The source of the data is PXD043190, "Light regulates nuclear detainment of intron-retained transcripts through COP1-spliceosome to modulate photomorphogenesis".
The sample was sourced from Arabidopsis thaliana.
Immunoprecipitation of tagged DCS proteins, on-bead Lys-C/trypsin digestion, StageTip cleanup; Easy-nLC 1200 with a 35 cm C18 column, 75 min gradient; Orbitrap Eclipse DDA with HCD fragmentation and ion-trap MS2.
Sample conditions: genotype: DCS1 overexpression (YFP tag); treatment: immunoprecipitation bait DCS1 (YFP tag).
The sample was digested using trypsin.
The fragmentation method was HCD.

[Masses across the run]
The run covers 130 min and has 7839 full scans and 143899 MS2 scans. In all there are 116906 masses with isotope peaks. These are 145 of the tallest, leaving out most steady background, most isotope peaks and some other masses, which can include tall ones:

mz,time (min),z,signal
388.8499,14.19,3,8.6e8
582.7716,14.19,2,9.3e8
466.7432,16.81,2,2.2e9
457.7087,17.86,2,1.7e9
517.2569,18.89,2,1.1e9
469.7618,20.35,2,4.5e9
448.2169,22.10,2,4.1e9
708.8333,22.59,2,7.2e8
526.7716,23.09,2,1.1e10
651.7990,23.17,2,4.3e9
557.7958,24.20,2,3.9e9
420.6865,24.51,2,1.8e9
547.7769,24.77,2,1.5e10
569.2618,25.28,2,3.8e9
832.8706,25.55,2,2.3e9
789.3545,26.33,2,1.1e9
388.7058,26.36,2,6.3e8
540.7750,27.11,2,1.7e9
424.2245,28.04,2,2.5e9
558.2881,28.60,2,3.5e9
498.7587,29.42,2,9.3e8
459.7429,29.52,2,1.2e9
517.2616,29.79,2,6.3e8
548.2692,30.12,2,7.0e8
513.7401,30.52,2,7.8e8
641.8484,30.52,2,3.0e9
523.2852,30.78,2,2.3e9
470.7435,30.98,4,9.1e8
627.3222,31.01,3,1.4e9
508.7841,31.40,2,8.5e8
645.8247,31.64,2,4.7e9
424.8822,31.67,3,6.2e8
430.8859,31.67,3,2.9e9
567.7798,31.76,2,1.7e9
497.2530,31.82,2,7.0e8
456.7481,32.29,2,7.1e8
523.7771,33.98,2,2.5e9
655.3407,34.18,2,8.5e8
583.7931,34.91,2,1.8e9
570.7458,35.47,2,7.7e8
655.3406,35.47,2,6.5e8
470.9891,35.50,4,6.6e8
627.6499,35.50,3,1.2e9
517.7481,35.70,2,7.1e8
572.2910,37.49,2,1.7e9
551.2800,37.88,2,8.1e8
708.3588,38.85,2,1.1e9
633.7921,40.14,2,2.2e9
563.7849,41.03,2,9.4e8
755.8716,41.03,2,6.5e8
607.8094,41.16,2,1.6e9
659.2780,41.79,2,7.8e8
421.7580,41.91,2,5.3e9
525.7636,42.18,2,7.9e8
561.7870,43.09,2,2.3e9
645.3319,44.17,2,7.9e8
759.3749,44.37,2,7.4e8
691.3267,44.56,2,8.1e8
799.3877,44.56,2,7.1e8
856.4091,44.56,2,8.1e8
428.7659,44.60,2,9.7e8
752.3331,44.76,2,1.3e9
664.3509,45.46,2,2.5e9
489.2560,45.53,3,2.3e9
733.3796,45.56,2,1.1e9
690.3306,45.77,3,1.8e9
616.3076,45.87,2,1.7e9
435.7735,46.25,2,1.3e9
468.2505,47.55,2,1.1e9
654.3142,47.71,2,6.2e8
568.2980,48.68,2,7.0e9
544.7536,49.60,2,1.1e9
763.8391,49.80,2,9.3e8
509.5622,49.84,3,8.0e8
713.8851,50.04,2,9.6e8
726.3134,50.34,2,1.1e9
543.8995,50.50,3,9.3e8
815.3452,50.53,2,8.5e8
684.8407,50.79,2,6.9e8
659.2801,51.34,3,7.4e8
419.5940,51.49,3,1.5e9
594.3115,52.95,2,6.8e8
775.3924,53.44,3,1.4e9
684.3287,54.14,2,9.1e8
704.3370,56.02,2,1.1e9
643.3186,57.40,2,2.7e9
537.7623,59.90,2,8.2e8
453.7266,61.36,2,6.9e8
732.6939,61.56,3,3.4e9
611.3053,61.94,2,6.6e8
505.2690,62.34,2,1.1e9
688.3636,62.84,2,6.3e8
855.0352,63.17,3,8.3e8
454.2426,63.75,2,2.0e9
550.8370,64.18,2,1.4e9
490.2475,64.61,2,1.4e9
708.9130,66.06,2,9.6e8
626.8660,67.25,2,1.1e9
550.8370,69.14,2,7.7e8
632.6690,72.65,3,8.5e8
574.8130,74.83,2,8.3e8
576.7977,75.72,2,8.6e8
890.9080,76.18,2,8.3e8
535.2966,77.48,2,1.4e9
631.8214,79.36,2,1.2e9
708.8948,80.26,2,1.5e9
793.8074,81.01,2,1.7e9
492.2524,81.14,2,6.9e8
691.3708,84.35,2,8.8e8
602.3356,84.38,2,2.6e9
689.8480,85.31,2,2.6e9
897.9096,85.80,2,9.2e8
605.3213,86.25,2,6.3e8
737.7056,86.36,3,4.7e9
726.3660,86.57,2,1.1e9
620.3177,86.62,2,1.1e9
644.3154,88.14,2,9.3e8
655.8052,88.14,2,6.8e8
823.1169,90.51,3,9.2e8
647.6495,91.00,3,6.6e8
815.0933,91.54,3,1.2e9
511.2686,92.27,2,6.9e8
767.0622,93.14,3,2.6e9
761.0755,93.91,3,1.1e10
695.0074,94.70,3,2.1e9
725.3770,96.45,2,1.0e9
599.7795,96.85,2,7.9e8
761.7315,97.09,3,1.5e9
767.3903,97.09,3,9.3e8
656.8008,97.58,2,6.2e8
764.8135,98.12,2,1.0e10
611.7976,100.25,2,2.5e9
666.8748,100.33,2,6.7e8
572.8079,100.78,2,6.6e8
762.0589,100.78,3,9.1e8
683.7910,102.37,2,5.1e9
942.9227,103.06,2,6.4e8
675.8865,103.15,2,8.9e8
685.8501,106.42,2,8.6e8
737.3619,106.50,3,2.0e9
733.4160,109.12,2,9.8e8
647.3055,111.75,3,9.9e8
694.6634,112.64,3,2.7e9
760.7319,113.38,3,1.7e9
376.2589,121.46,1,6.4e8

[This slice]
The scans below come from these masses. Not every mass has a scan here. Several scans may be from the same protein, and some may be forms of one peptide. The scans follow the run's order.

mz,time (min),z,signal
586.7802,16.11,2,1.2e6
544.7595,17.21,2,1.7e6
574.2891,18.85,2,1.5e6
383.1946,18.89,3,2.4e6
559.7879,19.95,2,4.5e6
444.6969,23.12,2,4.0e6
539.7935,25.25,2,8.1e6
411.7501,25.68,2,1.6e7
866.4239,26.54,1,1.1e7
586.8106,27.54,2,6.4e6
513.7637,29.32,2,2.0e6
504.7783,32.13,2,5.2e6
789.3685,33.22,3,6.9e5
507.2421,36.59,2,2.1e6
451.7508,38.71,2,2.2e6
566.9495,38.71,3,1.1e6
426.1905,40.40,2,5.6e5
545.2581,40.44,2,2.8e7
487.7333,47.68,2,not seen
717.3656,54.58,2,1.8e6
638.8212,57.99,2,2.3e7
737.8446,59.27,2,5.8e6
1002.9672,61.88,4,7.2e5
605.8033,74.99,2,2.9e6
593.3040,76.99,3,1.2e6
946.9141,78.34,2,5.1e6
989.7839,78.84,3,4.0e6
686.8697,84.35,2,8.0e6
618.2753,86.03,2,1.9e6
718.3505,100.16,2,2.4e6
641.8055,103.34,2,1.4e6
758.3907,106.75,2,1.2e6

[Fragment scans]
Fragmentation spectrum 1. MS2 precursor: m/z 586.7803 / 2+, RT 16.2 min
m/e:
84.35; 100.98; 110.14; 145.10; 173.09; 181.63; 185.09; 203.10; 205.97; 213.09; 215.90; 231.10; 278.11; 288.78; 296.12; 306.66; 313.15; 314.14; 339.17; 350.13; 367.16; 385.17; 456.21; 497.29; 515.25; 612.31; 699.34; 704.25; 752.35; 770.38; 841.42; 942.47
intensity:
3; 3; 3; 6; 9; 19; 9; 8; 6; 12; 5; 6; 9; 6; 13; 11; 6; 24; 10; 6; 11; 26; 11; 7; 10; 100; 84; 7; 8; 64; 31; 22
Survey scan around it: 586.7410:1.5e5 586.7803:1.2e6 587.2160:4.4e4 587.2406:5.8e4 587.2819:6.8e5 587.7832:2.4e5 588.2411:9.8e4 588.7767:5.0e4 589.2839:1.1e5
Fragment annotation: 612.31 (y5) | 306.66 (y5²⁺) | 699.34 (y6 +S) | 770.38 (y7 +A) | 841.42 (y8 +A) | 942.47 (y9 +T) | 231.10 (b2 +ET) | 213.09 (b2-H2O) | 314.14 (b3-H2O) | 385.17 (b4-H2O) | 456.21 (b5-H2O) | 203.10 (a2) | 145.10 (internal TA-CO) | 173.09 (internal TA) | 185.09 (internal SP)
Suggested sequence: ETTAASPPRQD
Estimated confidence: secure
Close rivals: -
Protein: Sec-independent protein translocase protein TATB, chloroplastic (TATB, Q9XH75)

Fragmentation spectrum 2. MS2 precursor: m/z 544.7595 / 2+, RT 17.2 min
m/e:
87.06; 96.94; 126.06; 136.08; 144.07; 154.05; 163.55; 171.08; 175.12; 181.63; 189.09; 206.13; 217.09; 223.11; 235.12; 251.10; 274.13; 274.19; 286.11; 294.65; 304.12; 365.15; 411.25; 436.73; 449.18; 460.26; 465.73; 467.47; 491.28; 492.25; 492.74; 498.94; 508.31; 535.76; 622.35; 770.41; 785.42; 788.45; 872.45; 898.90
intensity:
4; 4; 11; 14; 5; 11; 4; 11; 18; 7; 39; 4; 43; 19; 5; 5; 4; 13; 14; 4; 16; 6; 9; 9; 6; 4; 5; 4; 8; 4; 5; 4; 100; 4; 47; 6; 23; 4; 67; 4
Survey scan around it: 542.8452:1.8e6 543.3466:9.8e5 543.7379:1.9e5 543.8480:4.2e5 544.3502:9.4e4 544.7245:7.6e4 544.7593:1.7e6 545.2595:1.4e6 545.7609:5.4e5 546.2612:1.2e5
Fragment annotation: 175.12 (y1 +R) | 274.19 (y2 +V) | 411.25 (y3 +H) | 508.31 (y4 +P) | 622.35 (y5 +N) | 785.42 (y6 +Y) | 872.45 (y7 +S) | 436.73 (y7²⁺) | 217.09 (b2 +SE) | 304.12 (b3 +S) | 491.28 (y4-NH3) | 492.25 (y8-H2O²⁺) | 492.74 (y8-NH3²⁺) | 286.11 (b3-H2O) | 449.18 (b4-H2O) | 189.09 (a2) | 535.76 (precursor-H2O²⁺) | 223.11 (internal SY-CO) | 235.12 (internal PH) | 251.10 (internal SY) | 365.15 (internal SYN) | 87.06 (immonium N) | 136.08 (immonium Y)
Suggested sequence: SESYNPHVR
Estimated confidence: secure
Close rivals: -
Protein: 26S proteasome non-ATPase regulatory subunit 1 homolog A (RPN2A, O48844) (or a close relative)

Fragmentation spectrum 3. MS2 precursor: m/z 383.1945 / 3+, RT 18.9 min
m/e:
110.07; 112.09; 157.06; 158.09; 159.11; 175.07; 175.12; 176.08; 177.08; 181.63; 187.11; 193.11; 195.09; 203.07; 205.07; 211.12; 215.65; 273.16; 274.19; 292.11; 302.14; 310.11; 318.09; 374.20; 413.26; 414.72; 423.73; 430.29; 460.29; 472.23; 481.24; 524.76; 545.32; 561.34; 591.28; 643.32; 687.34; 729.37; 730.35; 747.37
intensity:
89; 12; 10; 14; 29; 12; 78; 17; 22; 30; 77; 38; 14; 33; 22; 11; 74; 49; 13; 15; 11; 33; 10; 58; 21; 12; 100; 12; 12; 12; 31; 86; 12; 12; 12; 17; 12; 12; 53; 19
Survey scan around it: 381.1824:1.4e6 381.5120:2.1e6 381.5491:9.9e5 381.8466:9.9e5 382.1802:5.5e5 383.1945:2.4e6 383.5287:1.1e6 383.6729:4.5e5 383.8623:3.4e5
Fragment annotation: 175.12 (y1 +R) | 430.29 (y3 +VR) | 215.65 (y3²⁺) | 273.16 (y4²⁺ +D) | 747.37 (y6 +SD) | 374.20 (y6²⁺) | 423.73 (y7²⁺ +V) | 481.24 (y8²⁺ +D) | 524.76 (y9²⁺ +S) | 187.11 (b2 +VS) | 302.14 (b3 +D) | 158.09 (y1-NH3) | 413.26 (y3-NH3) | 643.32 (y5-NH3) | 729.37 (y6-H2O) | 730.35 (y6-NH3) | 414.72 (y7-H2O²⁺) | 472.23 (y8-H2O²⁺) | 159.11 (a2) | 175.07 (internal SD-CO) | 203.07 (internal SD) | 318.09 (internal SDD) | 112.09 (immonium R-NH3)
Suggested sequence: VSDVSDDVRR
Estimated confidence: secure
Close rivals: -
Protein: 26S proteasome non-ATPase regulatory subunit 1 homolog A (RPN2A, O48844) (or a close relative)

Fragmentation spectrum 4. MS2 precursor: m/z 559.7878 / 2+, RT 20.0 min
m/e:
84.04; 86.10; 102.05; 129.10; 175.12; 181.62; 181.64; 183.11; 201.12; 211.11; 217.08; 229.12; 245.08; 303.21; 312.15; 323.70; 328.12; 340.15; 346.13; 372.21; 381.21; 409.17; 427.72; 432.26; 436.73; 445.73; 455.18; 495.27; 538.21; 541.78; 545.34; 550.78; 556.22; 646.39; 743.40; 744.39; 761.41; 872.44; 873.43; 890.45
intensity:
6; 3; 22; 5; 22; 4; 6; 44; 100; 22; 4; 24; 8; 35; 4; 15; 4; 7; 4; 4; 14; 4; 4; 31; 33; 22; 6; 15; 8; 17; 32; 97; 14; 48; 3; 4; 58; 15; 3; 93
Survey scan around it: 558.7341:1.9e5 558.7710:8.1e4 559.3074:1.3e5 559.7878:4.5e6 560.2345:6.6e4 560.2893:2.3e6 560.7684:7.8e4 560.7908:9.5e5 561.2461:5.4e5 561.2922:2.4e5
Fragment annotation: 175.12 (y1 +R) | 303.21 (y2 +K) | 432.26 (y3 +E) | 545.34 (y4 +I) | 646.39 (y5 +T) | 323.70 (y5²⁺) | 761.41 (y6 +D) | 381.21 (y6²⁺) | 890.45 (y7 +E) | 445.73 (y7²⁺) | 495.27 (y8²⁺ +V) | 229.12 (b2 +EV) | 743.40 (y6-H2O) | 744.39 (y6-NH3) | 372.21 (y6-H2O²⁺) | 872.44 (y7-H2O) | 873.43 (y7-NH3) | 436.73 (y7-H2O²⁺) | 211.11 (b2-H2O) | 340.15 (b3-H2O) | 455.18 (b4-H2O) | 556.22 (b5-H2O) | 102.05 (a1) | 201.12 (a2) | 550.78 (precursor-H2O²⁺) | 217.08 (internal DT) | 245.08 (internal ED) | 328.12 (internal EDT-H2O) | 346.13 (internal EDT) | 84.04 (immonium E-H2O) | 86.10 (immonium L/I)
Suggested sequence: EVEDTIEKR
Estimated confidence: secure
Close rivals: -
Protein: hypothetical protein (AXX17_At1g48980, A0A178W6Q7)

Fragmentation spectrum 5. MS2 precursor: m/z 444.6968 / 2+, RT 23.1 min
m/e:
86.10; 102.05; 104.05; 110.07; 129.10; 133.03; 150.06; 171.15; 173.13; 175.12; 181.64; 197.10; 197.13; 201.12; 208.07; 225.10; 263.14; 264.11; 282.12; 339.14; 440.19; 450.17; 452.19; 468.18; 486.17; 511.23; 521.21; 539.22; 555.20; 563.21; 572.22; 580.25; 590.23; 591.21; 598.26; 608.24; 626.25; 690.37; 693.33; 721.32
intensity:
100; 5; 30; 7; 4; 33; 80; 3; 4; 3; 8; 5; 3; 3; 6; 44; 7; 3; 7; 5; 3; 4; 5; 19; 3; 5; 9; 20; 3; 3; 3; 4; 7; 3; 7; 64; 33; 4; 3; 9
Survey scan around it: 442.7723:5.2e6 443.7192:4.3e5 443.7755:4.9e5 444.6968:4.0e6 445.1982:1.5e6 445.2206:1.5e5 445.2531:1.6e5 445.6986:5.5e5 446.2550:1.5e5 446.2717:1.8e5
Fragment annotation: 150.06 (y1 +M) | 263.14 (y2 +I) | 225.10 (b2 +SH) | 282.12 (b3 +G) | 339.14 (b4 +G) | 468.18 (b5 +E) | 539.22 (b6 +A) | 626.25 (b7 +S) | 264.11 (b3-H2O) | 450.17 (b5-H2O) | 521.21 (b6-H2O) | 608.24 (b7-H2O) | 721.32 (b8-H2O) | 197.10 (a2) | 440.19 (a5) | 511.23 (a6) | 598.26 (a7) | 173.13 (internal SI-CO) | 201.12 (internal SI) | 86.10 (immonium L/I) | 102.05 (immonium E) | 104.05 (immonium M) | 110.07 (immonium H)
Suggested sequence: SHGGEASIM
Estimated confidence: secure
Close rivals: -
Protein: Mannose-1-phosphate guanylyltransferase 1 (CYT1, O22287)

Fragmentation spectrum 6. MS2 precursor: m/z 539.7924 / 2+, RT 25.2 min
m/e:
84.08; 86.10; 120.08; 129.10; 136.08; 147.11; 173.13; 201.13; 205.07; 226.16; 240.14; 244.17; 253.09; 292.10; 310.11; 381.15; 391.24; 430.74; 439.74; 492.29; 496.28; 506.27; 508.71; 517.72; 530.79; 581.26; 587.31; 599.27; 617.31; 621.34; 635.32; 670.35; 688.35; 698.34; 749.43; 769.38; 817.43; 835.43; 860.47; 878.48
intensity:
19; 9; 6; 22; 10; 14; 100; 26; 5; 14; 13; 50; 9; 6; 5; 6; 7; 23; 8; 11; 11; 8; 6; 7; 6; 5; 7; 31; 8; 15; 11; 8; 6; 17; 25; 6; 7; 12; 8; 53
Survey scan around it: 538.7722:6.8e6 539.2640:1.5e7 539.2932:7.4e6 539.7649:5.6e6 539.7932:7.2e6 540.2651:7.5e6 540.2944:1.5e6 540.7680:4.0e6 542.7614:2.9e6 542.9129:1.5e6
Fragment annotation: 147.11 (y1 +K) | 244.17 (y2 +P) | 391.24 (y3 +F) | 492.29 (y4 +T) | 621.34 (y5 +E) | 749.43 (y6 +K) | 878.48 (y7 +E) | 439.74 (y7²⁺) | 496.28 (y8²⁺ +I) | 201.13 (b2 +SI) | 587.31 (b5 +EKE) | 688.35 (b6 +T) | 835.43 (b7 +F) | 129.10 (y1-H2O) | 226.16 (y2-H2O) | 860.47 (y7-H2O) | 430.74 (y7-H2O²⁺) | 670.35 (b6-H2O) | 817.43 (b7-H2O) | 173.13 (a2) | 530.79 (precursor-H2O²⁺) | 506.27 (internal KETF) | 84.08 (immonium K-NH3) | 86.10 (immonium L/I) | 120.08 (immonium F)
Suggested sequence: SIEKETFPK
Estimated confidence: secure
Close rivals: -
Protein: Mannose-1-phosphate guanylyltransferase 1 (CYT1, O22287)

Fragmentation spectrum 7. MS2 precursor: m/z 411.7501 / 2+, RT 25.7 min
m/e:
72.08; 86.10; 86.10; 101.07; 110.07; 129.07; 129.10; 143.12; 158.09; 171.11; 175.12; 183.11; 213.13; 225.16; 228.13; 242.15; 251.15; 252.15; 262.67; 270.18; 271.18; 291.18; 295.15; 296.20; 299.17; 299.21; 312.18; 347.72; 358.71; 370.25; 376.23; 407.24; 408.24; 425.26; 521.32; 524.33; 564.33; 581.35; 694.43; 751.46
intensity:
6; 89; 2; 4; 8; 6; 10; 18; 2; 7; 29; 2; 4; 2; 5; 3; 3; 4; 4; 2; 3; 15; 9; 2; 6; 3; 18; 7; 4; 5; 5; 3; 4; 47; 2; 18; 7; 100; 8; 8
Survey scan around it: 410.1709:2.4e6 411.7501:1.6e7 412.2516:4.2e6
Fragment annotation: 175.12 (y1 +R) | 312.18 (y2 +H) | 425.26 (y3 +I) | 524.33 (y4 +V) | 262.67 (y4²⁺) | 581.35 (y5 +G) | 291.18 (y5²⁺) | 694.43 (y6 +L) | 347.72 (y6²⁺) | 751.46 (y7 +G) | 376.23 (y7²⁺) | 129.07 (b2 +AG) | 242.15 (b3 +L) | 299.17 (b4 +G) | 158.09 (y1-NH3) | 295.15 (y2-NH3) | 408.24 (y3-NH3) | 564.33 (y5-NH3) | 101.07 (a2) | 271.18 (a4) | 143.12 (internal GL-CO) | 171.11 (internal GL) | 228.13 (internal GLG) | 251.15 (internal IH) | 270.18 (internal LGV) | 407.24 (internal GVIH) | 72.08 (immonium V) | 86.10 (immonium L/I) | 110.07 (immonium H)
Suggested sequence: AGLGVIHR
Estimated confidence: secure
Close rivals: -
Protein: 26S proteasome non-ATPase regulatory subunit 1 homolog A (RPN2A, O48844) (or a close relative)

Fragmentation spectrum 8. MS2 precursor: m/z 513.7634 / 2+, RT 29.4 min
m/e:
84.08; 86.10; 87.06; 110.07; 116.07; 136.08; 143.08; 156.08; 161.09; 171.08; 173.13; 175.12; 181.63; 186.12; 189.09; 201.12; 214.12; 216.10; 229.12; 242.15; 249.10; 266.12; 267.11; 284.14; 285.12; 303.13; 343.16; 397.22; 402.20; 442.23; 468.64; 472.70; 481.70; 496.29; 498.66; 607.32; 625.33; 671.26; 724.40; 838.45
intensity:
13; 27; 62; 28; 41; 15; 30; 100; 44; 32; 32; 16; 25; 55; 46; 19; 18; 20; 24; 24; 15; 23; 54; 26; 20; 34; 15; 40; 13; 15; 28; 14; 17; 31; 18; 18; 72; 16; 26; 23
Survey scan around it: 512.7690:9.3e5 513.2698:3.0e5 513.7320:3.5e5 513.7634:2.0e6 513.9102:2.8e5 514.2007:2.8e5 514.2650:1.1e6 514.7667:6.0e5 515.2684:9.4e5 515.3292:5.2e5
Fragment annotation: 156.08 (y1 +H) | 284.14 (y2 +Q) | 397.22 (y3 +I) | 496.29 (y4 +V) | 625.33 (y5 +E) | 724.40 (y6 +V) | 838.45 (y7 +N) | 189.09 (b2 +ST) | 303.13 (b3 +N) | 402.20 (b4 +V) | 266.12 (y2-H2O) | 267.11 (y2-NH3) | 607.32 (y5-H2O) | 171.08 (b2-H2O) | 285.12 (b3-H2O) | 161.09 (a2) | 186.12 (internal NV-CO) | 201.12 (internal VE-CO) | 214.12 (internal NV) | 216.10 (internal TN) | 229.12 (internal VE) | 242.15 (internal IQ) | 343.16 (internal NVE) | 442.23 (internal NVEV) | 86.10 (immonium L/I) | 87.06 (immonium N) | 110.07 (immonium H)
Suggested sequence: STNVEVIQH
Estimated confidence: secure
Close rivals: -
Protein: 26S proteasome non-ATPase regulatory subunit 1 homolog A (RPN2A, O48844)

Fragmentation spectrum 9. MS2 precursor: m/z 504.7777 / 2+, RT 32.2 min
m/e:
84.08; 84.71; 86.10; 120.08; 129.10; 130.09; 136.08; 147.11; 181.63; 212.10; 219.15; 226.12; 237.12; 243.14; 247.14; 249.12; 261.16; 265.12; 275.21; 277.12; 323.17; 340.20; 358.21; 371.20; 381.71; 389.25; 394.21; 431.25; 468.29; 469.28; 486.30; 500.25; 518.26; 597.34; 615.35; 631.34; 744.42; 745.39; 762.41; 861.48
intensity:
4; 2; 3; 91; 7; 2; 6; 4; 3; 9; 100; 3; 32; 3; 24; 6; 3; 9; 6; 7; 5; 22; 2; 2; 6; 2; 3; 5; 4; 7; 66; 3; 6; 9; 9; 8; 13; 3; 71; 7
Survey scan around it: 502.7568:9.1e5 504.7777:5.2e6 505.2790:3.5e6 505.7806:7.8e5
Fragment annotation: 147.11 (y1 +K) | 275.21 (y2 +K) | 389.25 (y3 +N) | 486.30 (y4 +P) | 615.35 (y5 +E) | 762.41 (y6 +F) | 381.71 (y6²⁺) | 861.48 (y7 +V) | 431.25 (y7²⁺) | 247.14 (b2 +FV) | 394.21 (b3 +F) | 129.10 (y1-H2O) | 130.09 (y1-NH3) | 468.29 (y4-H2O) | 469.28 (y4-NH3) | 597.34 (y5-H2O) | 745.39 (y6-NH3) | 219.15 (a2) | 212.10 (internal PN) | 243.14 (internal NK) | 249.12 (internal FE-CO) | 277.12 (internal FE) | 340.20 (internal PNK) | 84.08 (immonium K-NH3) | 120.08 (immonium F)
Suggested sequence: FVFEPNKK
Estimated confidence: secure
Close rivals: -
Protein: Bifunctional dTDP-4-dehydrorhamnose 3,5-epimerase/dTDP-4-dehydrorhamnose reductase (NRS/ER, Q9LQ04)

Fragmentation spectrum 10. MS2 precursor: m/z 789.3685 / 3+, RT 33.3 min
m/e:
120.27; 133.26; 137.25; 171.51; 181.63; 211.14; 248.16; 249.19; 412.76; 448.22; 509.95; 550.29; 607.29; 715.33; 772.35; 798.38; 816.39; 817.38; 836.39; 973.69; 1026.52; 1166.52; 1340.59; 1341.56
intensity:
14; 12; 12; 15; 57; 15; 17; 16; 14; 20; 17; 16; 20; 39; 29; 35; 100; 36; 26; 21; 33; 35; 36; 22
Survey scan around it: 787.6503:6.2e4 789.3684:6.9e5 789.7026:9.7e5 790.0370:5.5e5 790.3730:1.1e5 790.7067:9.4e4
Fragment annotation: 248.16 (y2 +TK) | 607.29 (y5 +ETE) | 836.39 (y7 +TQ) | 1166.52 (y10 +SDQ) | 1340.59 (y12 +SS) | 715.33 (b7) | 816.39 (b8 +T) | 1026.52 (b10 +PL) | 817.38 (y15-H2O²⁺) | 798.38 (b8-H2O) | 448.22 (b9-H2O²⁺) | 211.14 (internal PL)
Suggested sequence: VSRDDAATPLSSSDQTQETETK
Estimated confidence: probable
Close rivals: -
Protein: hypothetical protein (AXX17_At1g48980, A0A178W6Q7)

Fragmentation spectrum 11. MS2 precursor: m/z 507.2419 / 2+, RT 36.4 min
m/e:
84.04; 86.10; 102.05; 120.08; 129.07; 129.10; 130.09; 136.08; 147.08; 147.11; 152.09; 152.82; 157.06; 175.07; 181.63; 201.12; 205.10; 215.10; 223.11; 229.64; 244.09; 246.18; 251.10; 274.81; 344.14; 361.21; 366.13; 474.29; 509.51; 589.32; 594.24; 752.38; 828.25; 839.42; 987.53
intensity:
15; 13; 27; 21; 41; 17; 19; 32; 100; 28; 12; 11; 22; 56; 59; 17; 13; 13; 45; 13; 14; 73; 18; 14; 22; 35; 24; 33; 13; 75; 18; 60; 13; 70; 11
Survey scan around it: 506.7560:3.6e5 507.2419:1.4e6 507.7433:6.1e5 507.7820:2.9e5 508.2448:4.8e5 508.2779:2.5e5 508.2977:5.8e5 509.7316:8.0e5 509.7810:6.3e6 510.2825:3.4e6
Fragment annotation: 147.11 (y1 +K) | 246.18 (y2 +V) | 361.21 (y3 +D) | 474.29 (y4 +L) | 589.32 (y5 +D) | 752.38 (y6 +Y) | 839.42 (y7 +S) | 175.07 (b2 +SS) | 129.10 (y1-H2O) | 130.09 (y1-NH3) | 157.06 (b2-H2O) | 244.09 (b3-H2O) | 147.08 (a2) | 215.10 (internal DV) | 223.11 (internal SY-CO) | 251.10 (internal SY) | 344.14 (internal DLD) | 366.13 (internal SYD) | 86.10 (immonium L/I) | 136.08 (immonium Y)
Suggested sequence: SSSYDLDVK
Estimated confidence: secure
Close rivals: -
Protein: Phytoene synthase 1, chloroplastic (PSY1, P37271)

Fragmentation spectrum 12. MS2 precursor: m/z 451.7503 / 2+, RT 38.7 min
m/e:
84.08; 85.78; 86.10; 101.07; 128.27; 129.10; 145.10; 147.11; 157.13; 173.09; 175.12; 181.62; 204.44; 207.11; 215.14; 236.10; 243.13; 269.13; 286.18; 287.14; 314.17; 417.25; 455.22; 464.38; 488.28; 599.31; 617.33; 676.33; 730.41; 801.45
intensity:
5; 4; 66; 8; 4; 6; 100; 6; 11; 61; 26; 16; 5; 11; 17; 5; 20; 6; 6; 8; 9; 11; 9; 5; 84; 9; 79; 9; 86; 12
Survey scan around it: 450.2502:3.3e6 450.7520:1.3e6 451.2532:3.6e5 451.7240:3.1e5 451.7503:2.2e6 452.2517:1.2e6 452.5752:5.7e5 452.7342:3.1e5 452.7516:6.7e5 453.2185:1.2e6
Fragment annotation: 175.12 (y1 +R) | 417.25 (y3 +IE) | 488.28 (y4 +A) | 617.33 (y5 +E) | 730.41 (y6 +L) | 801.45 (y7 +A) | 173.09 (b2 +TA) | 286.18 (b3 +L) | 287.14 (y2-NH3) | 599.31 (y5-H2O) | 145.10 (a2) | 215.14 (internal LE-CO) | 243.13 (internal LE) | 314.17 (internal ALE) | 86.10 (immonium L/I)
Suggested sequence: TALEAIER
Estimated confidence: secure
Close rivals: -
Protein: Formiminotransferase cyclodeaminase-like protein (FTCD-L, Q9SKT4)

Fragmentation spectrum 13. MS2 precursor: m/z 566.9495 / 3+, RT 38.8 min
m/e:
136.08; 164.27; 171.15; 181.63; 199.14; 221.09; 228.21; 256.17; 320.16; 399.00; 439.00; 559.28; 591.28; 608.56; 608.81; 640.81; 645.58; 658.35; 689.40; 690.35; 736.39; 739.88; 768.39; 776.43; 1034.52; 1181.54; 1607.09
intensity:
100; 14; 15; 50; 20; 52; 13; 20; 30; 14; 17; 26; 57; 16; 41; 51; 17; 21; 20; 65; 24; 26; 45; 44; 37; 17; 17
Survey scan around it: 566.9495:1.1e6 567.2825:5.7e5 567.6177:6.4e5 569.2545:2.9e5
Fragment annotation: 689.40 (y6) | 776.43 (y7 +S) | 1034.52 (y9 +EE) | 1181.54 (y10 +M(ox)) | 591.28 (y10²⁺) | 640.81 (y11²⁺ +V) | 690.35 (y12²⁺ +V) | 739.88 (y13²⁺ +V) | 768.39 (y14²⁺ +G) | 221.09 (b2 +YG) | 320.16 (b3 +V) | 559.28 (y10-CH4SO²⁺) | 608.81 (y11-CH4SO²⁺) | 658.35 (y12-CH4SO²⁺) | 736.39 (y14-CH4SO²⁺) | 171.15 (internal VV-CO) | 199.14 (internal VV) | 256.17 (internal GVV) | 136.08 (immonium Y)
Suggested sequence: YGVVVM(ox)EESTGRVEK
Estimated confidence: secure
Close rivals: -
Protein: Mannose-1-phosphate guanylyltransferase 1 (CYT1, O22287)

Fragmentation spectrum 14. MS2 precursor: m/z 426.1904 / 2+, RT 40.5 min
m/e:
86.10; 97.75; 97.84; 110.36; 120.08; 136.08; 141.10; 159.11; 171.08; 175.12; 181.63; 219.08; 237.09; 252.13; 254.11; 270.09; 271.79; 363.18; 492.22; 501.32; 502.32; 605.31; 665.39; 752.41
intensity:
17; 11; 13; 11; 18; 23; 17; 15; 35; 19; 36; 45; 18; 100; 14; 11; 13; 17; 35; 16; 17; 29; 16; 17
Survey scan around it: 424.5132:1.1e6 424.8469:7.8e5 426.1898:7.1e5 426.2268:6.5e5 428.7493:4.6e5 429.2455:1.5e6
Fragment annotation: 175.12 (y1 +R) | 363.18 (y3 +GM) | 492.22 (y4 +E) | 605.31 (y5 +I) | 219.08 (a2) | 86.10 (immonium L/I)
Suggested sequence: DMIEGMR
Estimated confidence: probable
Close rivals: -
Protein: Phytoene synthase 1, chloroplastic (PSY1, P37271)

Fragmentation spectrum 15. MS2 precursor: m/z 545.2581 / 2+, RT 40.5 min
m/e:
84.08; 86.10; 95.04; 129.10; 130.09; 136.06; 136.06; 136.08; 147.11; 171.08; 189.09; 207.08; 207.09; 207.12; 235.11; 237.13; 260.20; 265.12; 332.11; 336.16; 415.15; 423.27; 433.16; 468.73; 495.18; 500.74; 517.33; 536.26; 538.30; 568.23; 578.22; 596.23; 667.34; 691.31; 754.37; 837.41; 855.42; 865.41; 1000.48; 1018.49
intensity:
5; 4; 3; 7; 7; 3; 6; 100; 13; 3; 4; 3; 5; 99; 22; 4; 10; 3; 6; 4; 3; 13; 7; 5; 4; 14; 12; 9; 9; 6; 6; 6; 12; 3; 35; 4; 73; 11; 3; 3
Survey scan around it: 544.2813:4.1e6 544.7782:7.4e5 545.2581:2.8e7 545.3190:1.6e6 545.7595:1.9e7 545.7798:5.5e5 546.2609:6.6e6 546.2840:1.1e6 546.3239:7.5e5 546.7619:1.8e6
Fragment annotation: 147.11 (y1 +K) | 260.20 (y2 +L) | 423.27 (y3 +Y) | 538.30 (y4 +D) | 667.34 (y5 +E) | 754.37 (y6 +S) | 855.42 (y7 +T) | 1018.49 (y8 +Y) | 235.11 (b2 +AY) | 336.16 (b3 +T) | 129.10 (y1-H2O) | 130.09 (y1-NH3) | 837.41 (y7-H2O) | 1000.48 (y8-H2O) | 500.74 (y8-H2O²⁺) | 207.12 (a2) | 536.26 (precursor-H2O²⁺) | 171.08 (internal TS-H2O) | 189.09 (internal TS) | 237.13 (internal YT-CO) | 265.12 (internal YT) | 332.11 (internal SED) | 433.16 (internal TSED) | 495.18 (internal SEDY) | 84.08 (immonium K-NH3) | 86.10 (immonium L/I) | 136.08 (immonium Y)
Suggested sequence: AYTSEDYLK
Estimated confidence: secure
Close rivals: -
Protein: Sec-independent protein translocase protein TATB, chloroplastic (TATB, Q9XH75)

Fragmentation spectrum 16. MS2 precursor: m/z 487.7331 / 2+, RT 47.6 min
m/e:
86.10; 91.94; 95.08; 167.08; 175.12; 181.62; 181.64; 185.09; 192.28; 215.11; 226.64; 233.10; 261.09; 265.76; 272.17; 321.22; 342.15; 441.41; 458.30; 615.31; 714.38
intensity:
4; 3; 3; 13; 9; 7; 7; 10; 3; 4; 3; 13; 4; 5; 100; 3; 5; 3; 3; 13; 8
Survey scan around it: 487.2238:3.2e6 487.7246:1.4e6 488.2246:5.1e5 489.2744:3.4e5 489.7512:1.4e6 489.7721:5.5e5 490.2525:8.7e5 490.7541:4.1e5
Fragment annotation: 175.12 (y1 +R) | 272.17 (y2 +P) | 615.31 (y5 +DID) | 714.38 (y6 +V) | 261.09 (b2 +EM) | 342.15 (b3-H2O) | 233.10 (a2) | 215.11 (internal VD) | 86.10 (immonium L/I)
Suggested sequence: EMVDIDPR
Estimated confidence: secure
Close rivals: -
Protein: 26S proteasome non-ATPase regulatory subunit 1 homolog A (RPN2A, O48844)

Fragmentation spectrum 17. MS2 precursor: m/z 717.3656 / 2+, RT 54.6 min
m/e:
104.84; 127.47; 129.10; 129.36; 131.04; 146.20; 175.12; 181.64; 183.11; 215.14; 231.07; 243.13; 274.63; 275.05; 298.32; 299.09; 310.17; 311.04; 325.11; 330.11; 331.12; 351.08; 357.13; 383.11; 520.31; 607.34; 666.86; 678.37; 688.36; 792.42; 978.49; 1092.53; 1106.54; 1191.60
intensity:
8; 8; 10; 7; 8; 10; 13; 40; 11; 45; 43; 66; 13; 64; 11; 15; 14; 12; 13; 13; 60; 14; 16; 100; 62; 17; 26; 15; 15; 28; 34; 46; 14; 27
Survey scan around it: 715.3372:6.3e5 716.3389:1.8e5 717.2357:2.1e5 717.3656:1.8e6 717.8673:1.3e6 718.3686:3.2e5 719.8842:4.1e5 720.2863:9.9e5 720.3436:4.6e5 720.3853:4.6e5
Fragment annotation: 310.17 (y2 +YK) | 520.31 (y4 +PL) | 607.34 (y5 +S) | 678.37 (y6 +A) | 792.42 (y7 +N) | 978.49 (y9 +GE) | 1092.53 (y10 +N) | 1191.60 (y11 +V) | 243.13 (b2 +IE) | 129.10 (y1-H2O) | 1106.54 (b11-H2O) | 215.14 (a2)
Suggested sequence: IEVNGENASPLYK
Estimated confidence: secure
Close rivals: -
Protein: Probable glutathione peroxidase 8 (GPX8, Q8LBU2)

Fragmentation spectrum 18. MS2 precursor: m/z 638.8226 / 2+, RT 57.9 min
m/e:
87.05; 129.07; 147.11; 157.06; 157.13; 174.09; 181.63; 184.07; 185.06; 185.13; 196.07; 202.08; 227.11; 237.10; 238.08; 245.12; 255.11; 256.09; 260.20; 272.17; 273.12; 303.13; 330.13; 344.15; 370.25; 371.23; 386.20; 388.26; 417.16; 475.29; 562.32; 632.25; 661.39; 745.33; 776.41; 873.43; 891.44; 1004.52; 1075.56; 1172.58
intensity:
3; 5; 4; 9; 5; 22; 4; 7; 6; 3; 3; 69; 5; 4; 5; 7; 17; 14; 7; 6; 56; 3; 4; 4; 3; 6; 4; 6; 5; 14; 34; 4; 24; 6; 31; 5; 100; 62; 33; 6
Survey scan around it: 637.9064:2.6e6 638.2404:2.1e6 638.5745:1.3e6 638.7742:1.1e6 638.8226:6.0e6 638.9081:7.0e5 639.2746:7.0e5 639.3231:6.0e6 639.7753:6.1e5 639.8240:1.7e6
Fragment annotation: 147.11 (y1 +K) | 260.20 (y2 +L) | 388.26 (y3 +Q) | 475.29 (y4 +S) | 562.32 (y5 +S) | 661.39 (y6 +V) | 776.41 (y7 +D) | 891.44 (y8 +D) | 1004.52 (y9 +I) | 1075.56 (y10 +A) | 202.08 (b2 +NS) | 273.12 (b3 +A) | 386.20 (b4 +I) | 370.25 (y3-H2O) | 371.23 (y3-NH3) | 873.43 (y8-H2O) | 184.07 (b2-H2O) | 185.06 (b2-NH3) | 255.11 (b3-H2O) | 256.09 (b3-NH3) | 87.05 (a1) | 174.09 (a2) | 245.12 (a3) | 157.13 (internal AI-CO) | 185.13 (internal AI) | 303.13 (internal SSQ) | 330.13 (internal DDV) | 344.15 (internal IDD) | 417.16 (internal DDVS)
Suggested sequence: NSAIDDVSSQLK
Estimated confidence: secure
Close rivals: -
Protein: hypothetical protein (AT9943_LOCUS3095, A0A7G2DYR0)

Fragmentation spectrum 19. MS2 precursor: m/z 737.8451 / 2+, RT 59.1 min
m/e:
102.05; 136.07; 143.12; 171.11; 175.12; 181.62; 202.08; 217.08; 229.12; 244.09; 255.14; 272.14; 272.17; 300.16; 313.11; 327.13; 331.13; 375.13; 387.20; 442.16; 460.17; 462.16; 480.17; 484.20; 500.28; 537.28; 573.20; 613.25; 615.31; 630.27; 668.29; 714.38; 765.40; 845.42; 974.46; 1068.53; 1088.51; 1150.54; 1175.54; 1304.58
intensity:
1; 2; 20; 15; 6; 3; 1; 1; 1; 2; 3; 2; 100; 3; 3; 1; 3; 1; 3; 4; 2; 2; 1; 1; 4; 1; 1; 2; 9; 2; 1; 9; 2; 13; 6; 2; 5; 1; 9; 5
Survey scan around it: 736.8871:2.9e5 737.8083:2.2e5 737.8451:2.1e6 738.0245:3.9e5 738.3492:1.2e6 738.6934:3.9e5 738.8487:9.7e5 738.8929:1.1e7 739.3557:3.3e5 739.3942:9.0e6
Relative to scan 16, the neutral mass is about 500.22 Da heavier. Recurring here: that scan's y1, y2, y5 and y6.
Fragment annotation: 175.12 (y1 +R) | 272.17 (y2 +P) | 387.20 (y3 +D) | 500.28 (y4 +I) | 615.31 (y5 +D) | 714.38 (y6 +V) | 845.42 (y7 +M) | 974.46 (y8 +E) | 1175.54 (y10 +SN) | 1304.58 (y11 +E) | 171.11 (b2 +AV) | 300.16 (b3 +E) | 630.27 (b6 +SNE) | 255.14 (y2-NH3) | 484.20 (b5-NH3) | 613.25 (b6-NH3) | 143.12 (a2) | 202.08 (internal SN) | 217.08 (internal ES) | 229.12 (internal VE) | 244.09 (internal NE) | 313.11 (internal ESN-H2O) | 331.13 (internal ESN) | 375.13 (internal NEM) | 460.17 (internal ESNE) | 462.16 (internal SNEM) | 102.05 (immonium E)
Suggested sequence: AVESNEMVDIDPR
Estimated confidence: secure
Close rivals: -
Protein: 26S proteasome non-ATPase regulatory subunit 1 homolog A (RPN2A, O48844)

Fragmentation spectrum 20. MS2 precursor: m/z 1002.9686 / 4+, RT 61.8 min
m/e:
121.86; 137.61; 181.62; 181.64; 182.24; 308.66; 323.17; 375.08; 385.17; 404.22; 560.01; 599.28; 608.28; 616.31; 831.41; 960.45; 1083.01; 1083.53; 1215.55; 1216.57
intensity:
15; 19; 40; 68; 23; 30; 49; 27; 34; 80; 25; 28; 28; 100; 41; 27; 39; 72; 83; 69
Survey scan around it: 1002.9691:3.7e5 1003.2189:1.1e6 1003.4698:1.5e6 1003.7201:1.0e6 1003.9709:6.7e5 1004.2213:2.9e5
Fragment annotation: 404.22 (y4) | 616.31 (y6 +PN(deam)) | 308.66 (y6²⁺) | 831.41 (y8 +SQ) | 960.45 (y9 +E) | 1215.55 (y12 +PTG) | 608.28 (y12²⁺) | 1083.01 (y21²⁺) | 599.28 (y6-NH3) | 323.17 (internal PPQ) | 385.17 (internal SPAE)
Suggested sequence: ALSPAESQTEDQTQTQEPPQPTTVQTPTGESQPN(deam)GTAR
Estimated confidence: uncertain
Close rivals: -
Protein: Sec-independent protein translocase protein TATB, chloroplastic (TATB, Q9XH75), if the peptide is right

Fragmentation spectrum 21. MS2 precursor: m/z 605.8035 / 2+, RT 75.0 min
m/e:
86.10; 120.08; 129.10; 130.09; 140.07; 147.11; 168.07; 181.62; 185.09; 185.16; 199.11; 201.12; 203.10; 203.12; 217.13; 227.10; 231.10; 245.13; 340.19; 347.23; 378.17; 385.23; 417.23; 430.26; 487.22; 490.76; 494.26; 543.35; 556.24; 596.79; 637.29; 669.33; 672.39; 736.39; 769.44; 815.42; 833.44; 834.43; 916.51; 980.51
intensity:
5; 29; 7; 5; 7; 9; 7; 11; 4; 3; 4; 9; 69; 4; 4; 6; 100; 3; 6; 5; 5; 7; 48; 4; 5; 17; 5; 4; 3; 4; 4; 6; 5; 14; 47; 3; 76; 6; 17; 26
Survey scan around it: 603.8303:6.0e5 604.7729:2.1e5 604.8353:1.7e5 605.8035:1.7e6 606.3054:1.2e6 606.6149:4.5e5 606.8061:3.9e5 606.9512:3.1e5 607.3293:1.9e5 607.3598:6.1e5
Fragment annotation: 147.11 (y1 +K) | 347.23 (y3 +SI) | 494.26 (y4 +M(ox)) | 736.39 (y6 +EL) | 833.44 (y7 +P) | 417.23 (y7²⁺) | 980.51 (y8 +F) | 490.76 (y8²⁺) | 231.10 (b2 +TE) | 378.17 (b3 +F) | 129.10 (y1-H2O) | 130.09 (y1-NH3) | 430.26 (y4-CH4SO) | 543.35 (y5-CH4SO) | 672.39 (y6-CH4SO) | 769.44 (y7-CH4SO) | 385.23 (y7-CH4SO²⁺) | 916.51 (y8-CH4SO) | 203.10 (a2) | 199.11 (internal PE-CO) | 201.12 (internal SI) | 217.13 (internal FP-CO) | 227.10 (internal PE) | 245.13 (internal FP) | 340.19 (internal PEL) | 487.22 (internal PELM(ox)) | 86.10 (immonium L/I) | 120.08 (immonium F)
Suggested sequence: TEFPELM(ox)SIK
Estimated confidence: secure
Close rivals: -
Protein: Bifunctional dTDP-4-dehydrorhamnose 3,5-epimerase/dTDP-4-dehydrorhamnose reductase (NRS/ER, Q9LQ04)

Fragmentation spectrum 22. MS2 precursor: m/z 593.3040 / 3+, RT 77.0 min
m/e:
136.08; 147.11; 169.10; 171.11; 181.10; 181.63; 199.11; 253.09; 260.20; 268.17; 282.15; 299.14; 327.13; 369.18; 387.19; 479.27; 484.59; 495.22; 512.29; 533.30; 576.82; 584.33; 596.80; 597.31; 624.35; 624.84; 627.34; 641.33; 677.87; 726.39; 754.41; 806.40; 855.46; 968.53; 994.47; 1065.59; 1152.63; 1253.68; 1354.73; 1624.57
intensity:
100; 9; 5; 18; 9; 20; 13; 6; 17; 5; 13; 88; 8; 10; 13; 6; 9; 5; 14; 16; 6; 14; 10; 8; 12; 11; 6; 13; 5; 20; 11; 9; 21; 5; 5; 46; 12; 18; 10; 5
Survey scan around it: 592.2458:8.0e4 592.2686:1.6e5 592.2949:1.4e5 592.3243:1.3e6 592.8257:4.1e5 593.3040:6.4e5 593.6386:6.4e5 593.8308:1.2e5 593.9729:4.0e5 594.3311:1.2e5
Fragment annotation: 147.11 (y1 +K) | 260.20 (y2 +I) | 512.29 (y4 +HD) | 641.33 (y5 +E) | 754.41 (y6 +L) | 855.46 (y7 +T) | 1065.59 (y9 +PL) | 533.30 (y9²⁺) | 1152.63 (y10 +S) | 576.82 (y10²⁺) | 1253.68 (y11 +T) | 627.34 (y11²⁺) | 1354.73 (y12 +T) | 677.87 (y12²⁺) | 726.39 (y13²⁺ +P) | 484.59 (y13³⁺) | 327.13 (b2 +YY) | 299.14 (a2) | 171.11 (internal PT-CO) | 181.10 (internal PT-H2O) | 199.11 (internal PT) | 253.09 (internal HD) | 387.19 (internal PTTS) | 495.22 (internal LEHD) | 136.08 (immonium Y)
Suggested sequence: YYPTTSPLTLEHDIK
Estimated confidence: secure
Close rivals: -
Protein: Probable glutathione peroxidase 8 (GPX8, Q8LBU2)

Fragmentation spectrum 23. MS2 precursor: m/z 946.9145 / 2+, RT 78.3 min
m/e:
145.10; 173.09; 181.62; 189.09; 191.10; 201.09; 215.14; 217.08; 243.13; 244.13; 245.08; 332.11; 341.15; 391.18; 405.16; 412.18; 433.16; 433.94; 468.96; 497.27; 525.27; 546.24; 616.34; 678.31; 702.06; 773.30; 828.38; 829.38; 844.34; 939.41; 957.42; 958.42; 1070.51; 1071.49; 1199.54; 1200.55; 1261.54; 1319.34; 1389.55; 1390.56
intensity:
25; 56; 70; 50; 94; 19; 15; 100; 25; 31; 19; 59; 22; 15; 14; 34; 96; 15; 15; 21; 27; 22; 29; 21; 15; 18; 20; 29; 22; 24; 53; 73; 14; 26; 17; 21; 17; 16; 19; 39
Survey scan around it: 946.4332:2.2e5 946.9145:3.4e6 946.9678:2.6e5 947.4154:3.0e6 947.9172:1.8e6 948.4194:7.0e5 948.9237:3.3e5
Fragment annotation: 191.10 (y2 +TA) | 391.18 (y4 +EA) | 217.08 (b2 +SE) | 332.11 (b3 +D) | 433.16 (b4 +T) | 773.30 (b8) | 844.34 (b9 +A) | 957.42 (b10 +L) | 1389.55 (b14) | 173.09 (y2-H2O) | 244.13 (y3-H2O) | 939.41 (b10-H2O) | 189.09 (a2) | 405.16 (a4) | 201.09 (internal EA) | 215.14 (internal EI-CO) | 243.13 (internal EI) | 245.08 (internal ED) | 341.15 (internal PN(deam)GA) | 412.18 (internal PN(deam)GAA) | 525.27 (internal PN(deam)GAAL)
Suggested sequence: SEDTPN(deam)GAALSTDEIEATA
Estimated confidence: probable
Close rivals: -
Protein: hypothetical protein (AT9943_LOCUS3095, A0A7G2DYR0)

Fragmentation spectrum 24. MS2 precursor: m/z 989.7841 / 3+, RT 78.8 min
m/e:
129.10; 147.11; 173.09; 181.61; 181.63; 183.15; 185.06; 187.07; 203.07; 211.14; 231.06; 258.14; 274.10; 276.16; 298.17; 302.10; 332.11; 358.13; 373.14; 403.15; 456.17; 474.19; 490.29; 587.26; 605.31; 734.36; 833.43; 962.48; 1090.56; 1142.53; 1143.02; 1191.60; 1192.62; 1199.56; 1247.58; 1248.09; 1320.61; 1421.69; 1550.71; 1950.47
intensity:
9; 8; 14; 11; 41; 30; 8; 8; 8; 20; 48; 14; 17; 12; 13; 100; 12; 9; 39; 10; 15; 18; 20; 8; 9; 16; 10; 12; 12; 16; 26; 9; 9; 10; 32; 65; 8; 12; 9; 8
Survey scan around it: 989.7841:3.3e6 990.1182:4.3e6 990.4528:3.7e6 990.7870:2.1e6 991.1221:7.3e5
Fragment annotation: 147.11 (y1 +K) | 276.16 (y2 +E) | 490.29 (y4 +TI) | 605.31 (y5 +D) | 734.36 (y6 +E) | 833.43 (y7 +V) | 962.48 (y8 +E) | 1090.56 (y9 +K) | 1191.60 (y10 +T) | 1421.69 (y12 +TE) | 1142.53 (y20²⁺) | 1247.58 (y22²⁺ +PL) | 231.06 (b2 +DD) | 302.10 (b3 +A) | 373.14 (b4 +A) | 474.19 (b5 +T) | 129.10 (y1-H2O) | 258.14 (y2-H2O) | 456.17 (b5-H2O) | 203.07 (a2) | 274.10 (a3) | 173.09 (internal AT) | 183.15 (internal PL-CO) | 187.07 (internal DA) | 211.14 (internal PL) | 298.17 (internal PLS) | 587.26 (internal PLSSSD) | 1248.09 (y22²⁺ M+1)
Suggested sequence: DDAATPLSSSDQTQETETKEVEDTIEK
Estimated confidence: secure
Close rivals: -
Protein: hypothetical protein (AXX17_At1g48980, A0A178W6Q7)

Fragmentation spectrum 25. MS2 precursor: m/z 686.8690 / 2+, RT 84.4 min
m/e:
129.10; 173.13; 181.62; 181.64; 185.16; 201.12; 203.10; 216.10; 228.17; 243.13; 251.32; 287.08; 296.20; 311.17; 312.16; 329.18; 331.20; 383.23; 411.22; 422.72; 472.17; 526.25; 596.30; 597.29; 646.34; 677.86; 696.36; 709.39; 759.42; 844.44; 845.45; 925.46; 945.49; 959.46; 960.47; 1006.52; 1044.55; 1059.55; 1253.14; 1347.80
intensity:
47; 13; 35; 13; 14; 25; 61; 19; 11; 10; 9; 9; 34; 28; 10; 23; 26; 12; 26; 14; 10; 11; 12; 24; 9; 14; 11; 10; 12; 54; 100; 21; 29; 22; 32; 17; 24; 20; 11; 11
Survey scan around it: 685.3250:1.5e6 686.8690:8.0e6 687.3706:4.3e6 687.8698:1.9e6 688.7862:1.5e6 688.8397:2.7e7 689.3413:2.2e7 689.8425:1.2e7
Fragment annotation: 203.10 (y2 +PS) | 331.20 (y3 +K) | 646.34 (y6 +ESV) | 759.42 (y7 +I) | 945.49 (y9 +AD) | 1044.55 (y10 +V) | 216.10 (b2 +QS) | 329.18 (b3 +I) | 311.17 (b3-H2O) | 312.16 (b3-NH3) | 411.22 (b4-NH3) | 596.30 (b6-H2O) | 597.29 (b6-NH3) | 709.39 (b7-H2O) | 925.46 (b9-H2O) | 677.86 (precursor-H2O²⁺)
Suggested sequence: QSIVADIESVKPS
Estimated confidence: secure
Close rivals: -
Protein: Bifunctional dTDP-4-dehydrorhamnose 3,5-epimerase/dTDP-4-dehydrorhamnose reductase (NRS/ER, Q9LQ04)

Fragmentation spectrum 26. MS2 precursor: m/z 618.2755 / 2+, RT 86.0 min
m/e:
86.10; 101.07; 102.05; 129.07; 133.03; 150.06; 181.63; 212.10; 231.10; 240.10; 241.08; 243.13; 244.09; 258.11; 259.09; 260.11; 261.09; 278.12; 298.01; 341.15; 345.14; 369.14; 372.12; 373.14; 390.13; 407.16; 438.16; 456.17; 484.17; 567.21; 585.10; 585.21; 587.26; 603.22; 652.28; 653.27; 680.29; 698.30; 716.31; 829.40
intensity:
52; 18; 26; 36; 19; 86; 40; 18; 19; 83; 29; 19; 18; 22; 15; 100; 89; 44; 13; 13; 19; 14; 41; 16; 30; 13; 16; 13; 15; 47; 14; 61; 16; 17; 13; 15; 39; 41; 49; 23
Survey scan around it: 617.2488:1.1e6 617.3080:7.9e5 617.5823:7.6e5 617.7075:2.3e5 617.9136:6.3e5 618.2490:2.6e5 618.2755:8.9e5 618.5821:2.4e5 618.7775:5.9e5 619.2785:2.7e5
Fragment annotation: 150.06 (y1 +M) | 278.12 (y2 +Q) | 407.16 (y3 +E) | 259.09 (b2 +EE) | 603.22 (b6) | 716.31 (b7 +L) | 829.40 (b8 +I) | 260.11 (y2-H2O) | 261.09 (y2-NH3) | 390.13 (y3-NH3) | 241.08 (b2-H2O) | 369.14 (b4-H2O) | 484.17 (b5-H2O) | 585.21 (b6-H2O) | 698.30 (b7-H2O) | 102.05 (a1) | 231.10 (a2) | 129.07 (internal GA) | 243.13 (internal IE) | 244.09 (internal GAD) | 86.10 (immonium L/I) | 101.07 (immonium Q)
Suggested sequence: EEGADTLIEQM
Estimated confidence: secure
Close rivals: -
Protein: 26S proteasome non-ATPase regulatory subunit 1 homolog A (RPN2A, O48844) (or a close relative)

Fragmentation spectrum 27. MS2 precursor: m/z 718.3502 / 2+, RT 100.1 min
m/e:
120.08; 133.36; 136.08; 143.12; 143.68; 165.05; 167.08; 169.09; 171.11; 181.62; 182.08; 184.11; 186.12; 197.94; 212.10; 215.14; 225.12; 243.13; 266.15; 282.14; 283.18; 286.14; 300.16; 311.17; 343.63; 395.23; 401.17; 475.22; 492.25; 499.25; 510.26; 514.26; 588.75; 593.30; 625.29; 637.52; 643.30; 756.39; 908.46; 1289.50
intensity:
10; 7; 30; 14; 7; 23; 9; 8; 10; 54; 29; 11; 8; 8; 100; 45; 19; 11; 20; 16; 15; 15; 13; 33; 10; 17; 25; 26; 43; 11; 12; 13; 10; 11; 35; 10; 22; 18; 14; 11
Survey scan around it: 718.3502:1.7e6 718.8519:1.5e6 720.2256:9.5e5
Fragment annotation: 182.08 (y1 +Y) | 492.25 (y4 +PNV) | 593.30 (y5 +T) | 243.13 (b2 +EI) | 300.16 (b3 +G) | 643.30 (b6 +LDD) | 756.39 (b7 +I) | 475.22 (y4-NH3) | 225.12 (b2-H2O) | 282.14 (b3-H2O) | 395.23 (b4-H2O) | 510.26 (b5-H2O) | 625.29 (b6-H2O) | 215.14 (a2) | 143.12 (internal IG-CO) | 171.11 (internal IG) | 184.11 (internal PN-CO) | 212.10 (internal PN) | 311.17 (internal PNV) | 401.17 (internal GLDD) | 136.08 (immonium Y)
Suggested sequence: EIGLDDISTPNVY
Estimated confidence: secure
Close rivals: -
Protein: Sec-independent protein translocase protein TATB, chloroplastic (TATB, Q9XH75)

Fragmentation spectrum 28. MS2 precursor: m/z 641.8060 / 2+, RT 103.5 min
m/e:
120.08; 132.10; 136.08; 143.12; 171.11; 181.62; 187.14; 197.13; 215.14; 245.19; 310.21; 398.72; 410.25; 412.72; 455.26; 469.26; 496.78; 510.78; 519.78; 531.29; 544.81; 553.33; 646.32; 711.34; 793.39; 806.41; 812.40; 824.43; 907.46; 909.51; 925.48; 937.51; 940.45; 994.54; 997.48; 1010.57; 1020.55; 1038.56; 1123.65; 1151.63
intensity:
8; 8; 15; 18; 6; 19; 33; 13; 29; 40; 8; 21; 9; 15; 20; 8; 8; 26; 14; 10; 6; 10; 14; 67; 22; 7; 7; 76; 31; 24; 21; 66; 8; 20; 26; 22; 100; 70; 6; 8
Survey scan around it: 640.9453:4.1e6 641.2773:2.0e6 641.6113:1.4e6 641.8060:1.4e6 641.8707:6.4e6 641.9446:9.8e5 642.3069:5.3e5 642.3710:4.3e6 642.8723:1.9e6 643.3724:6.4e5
Fragment annotation: 531.29 (y5) | 646.32 (y6 +D) | 793.39 (y7 +F) | 997.48 (y9 +GF) | 120.08 (immonium F)
Suggested sequence: DGLGFFDELGGR
Estimated confidence: probable
Close rivals: -
Protein: T24P13.14 (Q9LQX6)

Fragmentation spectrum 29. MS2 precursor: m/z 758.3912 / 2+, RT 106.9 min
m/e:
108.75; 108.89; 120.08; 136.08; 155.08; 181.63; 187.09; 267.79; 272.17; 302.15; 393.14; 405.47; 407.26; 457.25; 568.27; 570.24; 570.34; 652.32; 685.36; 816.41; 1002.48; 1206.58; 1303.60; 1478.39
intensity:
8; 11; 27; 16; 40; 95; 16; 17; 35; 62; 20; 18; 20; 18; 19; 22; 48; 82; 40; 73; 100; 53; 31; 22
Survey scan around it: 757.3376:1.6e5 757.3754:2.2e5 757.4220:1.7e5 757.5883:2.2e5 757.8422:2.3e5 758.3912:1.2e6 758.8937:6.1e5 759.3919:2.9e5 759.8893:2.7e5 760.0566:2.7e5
Fragment annotation: 272.17 (y2 +PR) | 457.25 (y4 +GQ) | 570.34 (y5 +I) | 685.36 (y6 +D) | 816.41 (y7 +M) | 1002.48 (y8 +W) | 1206.58 (y10 +GF) | 652.32 (y11²⁺ +P) | 155.08 (internal PG) | 302.15 (internal PGF) | 120.08 (immonium F)
Suggested sequence: VLPGFWMDIGQPR
Estimated confidence: secure
Close rivals: -
Protein: Mannose-1-phosphate guanylyltransferase 1 (CYT1, O22287)

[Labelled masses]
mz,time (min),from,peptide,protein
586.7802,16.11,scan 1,ETTAASPPRQD,TATB
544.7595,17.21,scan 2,SESYNPHVR,RPN2A (or a close relative)
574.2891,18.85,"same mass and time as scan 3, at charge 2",VSDVSDDVRR,RPN2A (or a close relative)
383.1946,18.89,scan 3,VSDVSDDVRR,RPN2A (or a close relative)
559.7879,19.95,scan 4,EVEDTIEKR,hypothetical protein (A0A178W6Q7)
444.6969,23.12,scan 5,SHGGEASIM,CYT1
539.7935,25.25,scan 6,SIEKETFPK,CYT1
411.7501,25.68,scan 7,AGLGVIHR,RPN2A (or a close relative)
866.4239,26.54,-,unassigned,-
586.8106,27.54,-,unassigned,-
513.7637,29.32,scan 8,STNVEVIQH,RPN2A
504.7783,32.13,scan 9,FVFEPNKK,NRS/ER
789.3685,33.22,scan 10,VSRDDAATPLSSSDQTQETETK,hypothetical protein (A0A178W6Q7)
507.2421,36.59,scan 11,SSSYDLDVK,PSY1
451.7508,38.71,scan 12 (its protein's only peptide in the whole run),TALEAIER,FTCD-L (rests on one peptide)
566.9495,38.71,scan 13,YGVVVM(ox)EESTGRVEK,CYT1
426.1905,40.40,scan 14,DMIEGMR,PSY1
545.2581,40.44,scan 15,AYTSEDYLK,TATB
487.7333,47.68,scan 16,EMVDIDPR,RPN2A
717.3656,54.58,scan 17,IEVNGENASPLYK,GPX8
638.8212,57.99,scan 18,NSAIDDVSSQLK,hypothetical protein (A0A7G2DYR0)
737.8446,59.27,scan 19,AVESNEMVDIDPR,RPN2A
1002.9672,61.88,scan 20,ALSPAESQTEDQTQTQEPPQPTTVQTPTGESQPN(deam)GTAR (uncertain),"TATB, if the peptide is right"
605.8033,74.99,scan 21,TEFPELM(ox)SIK,NRS/ER
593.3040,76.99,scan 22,YYPTTSPLTLEHDIK,GPX8
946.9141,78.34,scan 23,SEDTPN(deam)GAALSTDEIEATA,hypothetical protein (A0A7G2DYR0)
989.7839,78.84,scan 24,DDAATPLSSSDQTQETETKEVEDTIEK,hypothetical protein (A0A178W6Q7)
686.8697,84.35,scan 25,QSIVADIESVKPS,NRS/ER
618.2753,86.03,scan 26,EEGADTLIEQM,RPN2A (or a close relative)
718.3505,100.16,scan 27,EIGLDDISTPNVY,TATB
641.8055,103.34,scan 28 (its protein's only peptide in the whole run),DGLGFFDELGGR,T24P13.14 (Q9LQX6) (rests on one peptide)
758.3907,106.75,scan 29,VLPGFWMDIGQPR,CYT1

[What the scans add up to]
- Scans 1, 15 and 27: 3 peptides of Sec-independent protein translocase protein TATB, chloroplastic (TATB, Q9XH75). These scans cover residues 145-157, 196-204 and 250-260 of its 260 residues. Scan 20 may belong here too.
- Scans 2, 3, 7, 8, 16, 19 and 26: 7 peptides of 26S proteasome non-ATPase regulatory subunit 1 homolog A (RPN2A, O48844). These scans cover residues 121-133, 415-422, 478-486, 570-580, 617-626 and 651-659 of its 1004 residues. 4 of the peptides could also come from a close relative.
- Scans 4, 10 and 24: 3 peptides of hypothetical protein (AXX17_At1g48980, A0A178W6Q7). These scans cover residues 56-86 of its 195 residues.
- Scans 5, 6, 13 and 29: 4 peptides of Mannose-1-phosphate guanylyltransferase 1 (CYT1, O22287). These scans cover residues 127-135, 145-159, 193-201 and 212-224 of its 361 residues.
- Scans 9, 21 and 25: 3 peptides of Bifunctional dTDP-4-dehydrorhamnose 3,5-epimerase/dTDP-4-dehydrorhamnose reductase (NRS/ER, Q9LQ04). These scans cover residues 50-62, 274-283 and 289-296 of its 301 residues.
- Scans 11 and 14: 2 peptides of Phytoene synthase 1, chloroplastic (PSY1, P37271). These scans cover residues 106-114 and 227-233 of its 422 residues.
- Scans 17 and 22: 2 peptides of Probable glutathione peroxidase 8 (GPX8, Q8LBU2). These scans cover residues 102-114 and 147-161 of its 167 residues.
- Scans 18 and 23: 2 peptides of hypothetical protein (AT9943_LOCUS3095, A0A7G2DYR0). These scans cover residues 233-263 of its 263 residues.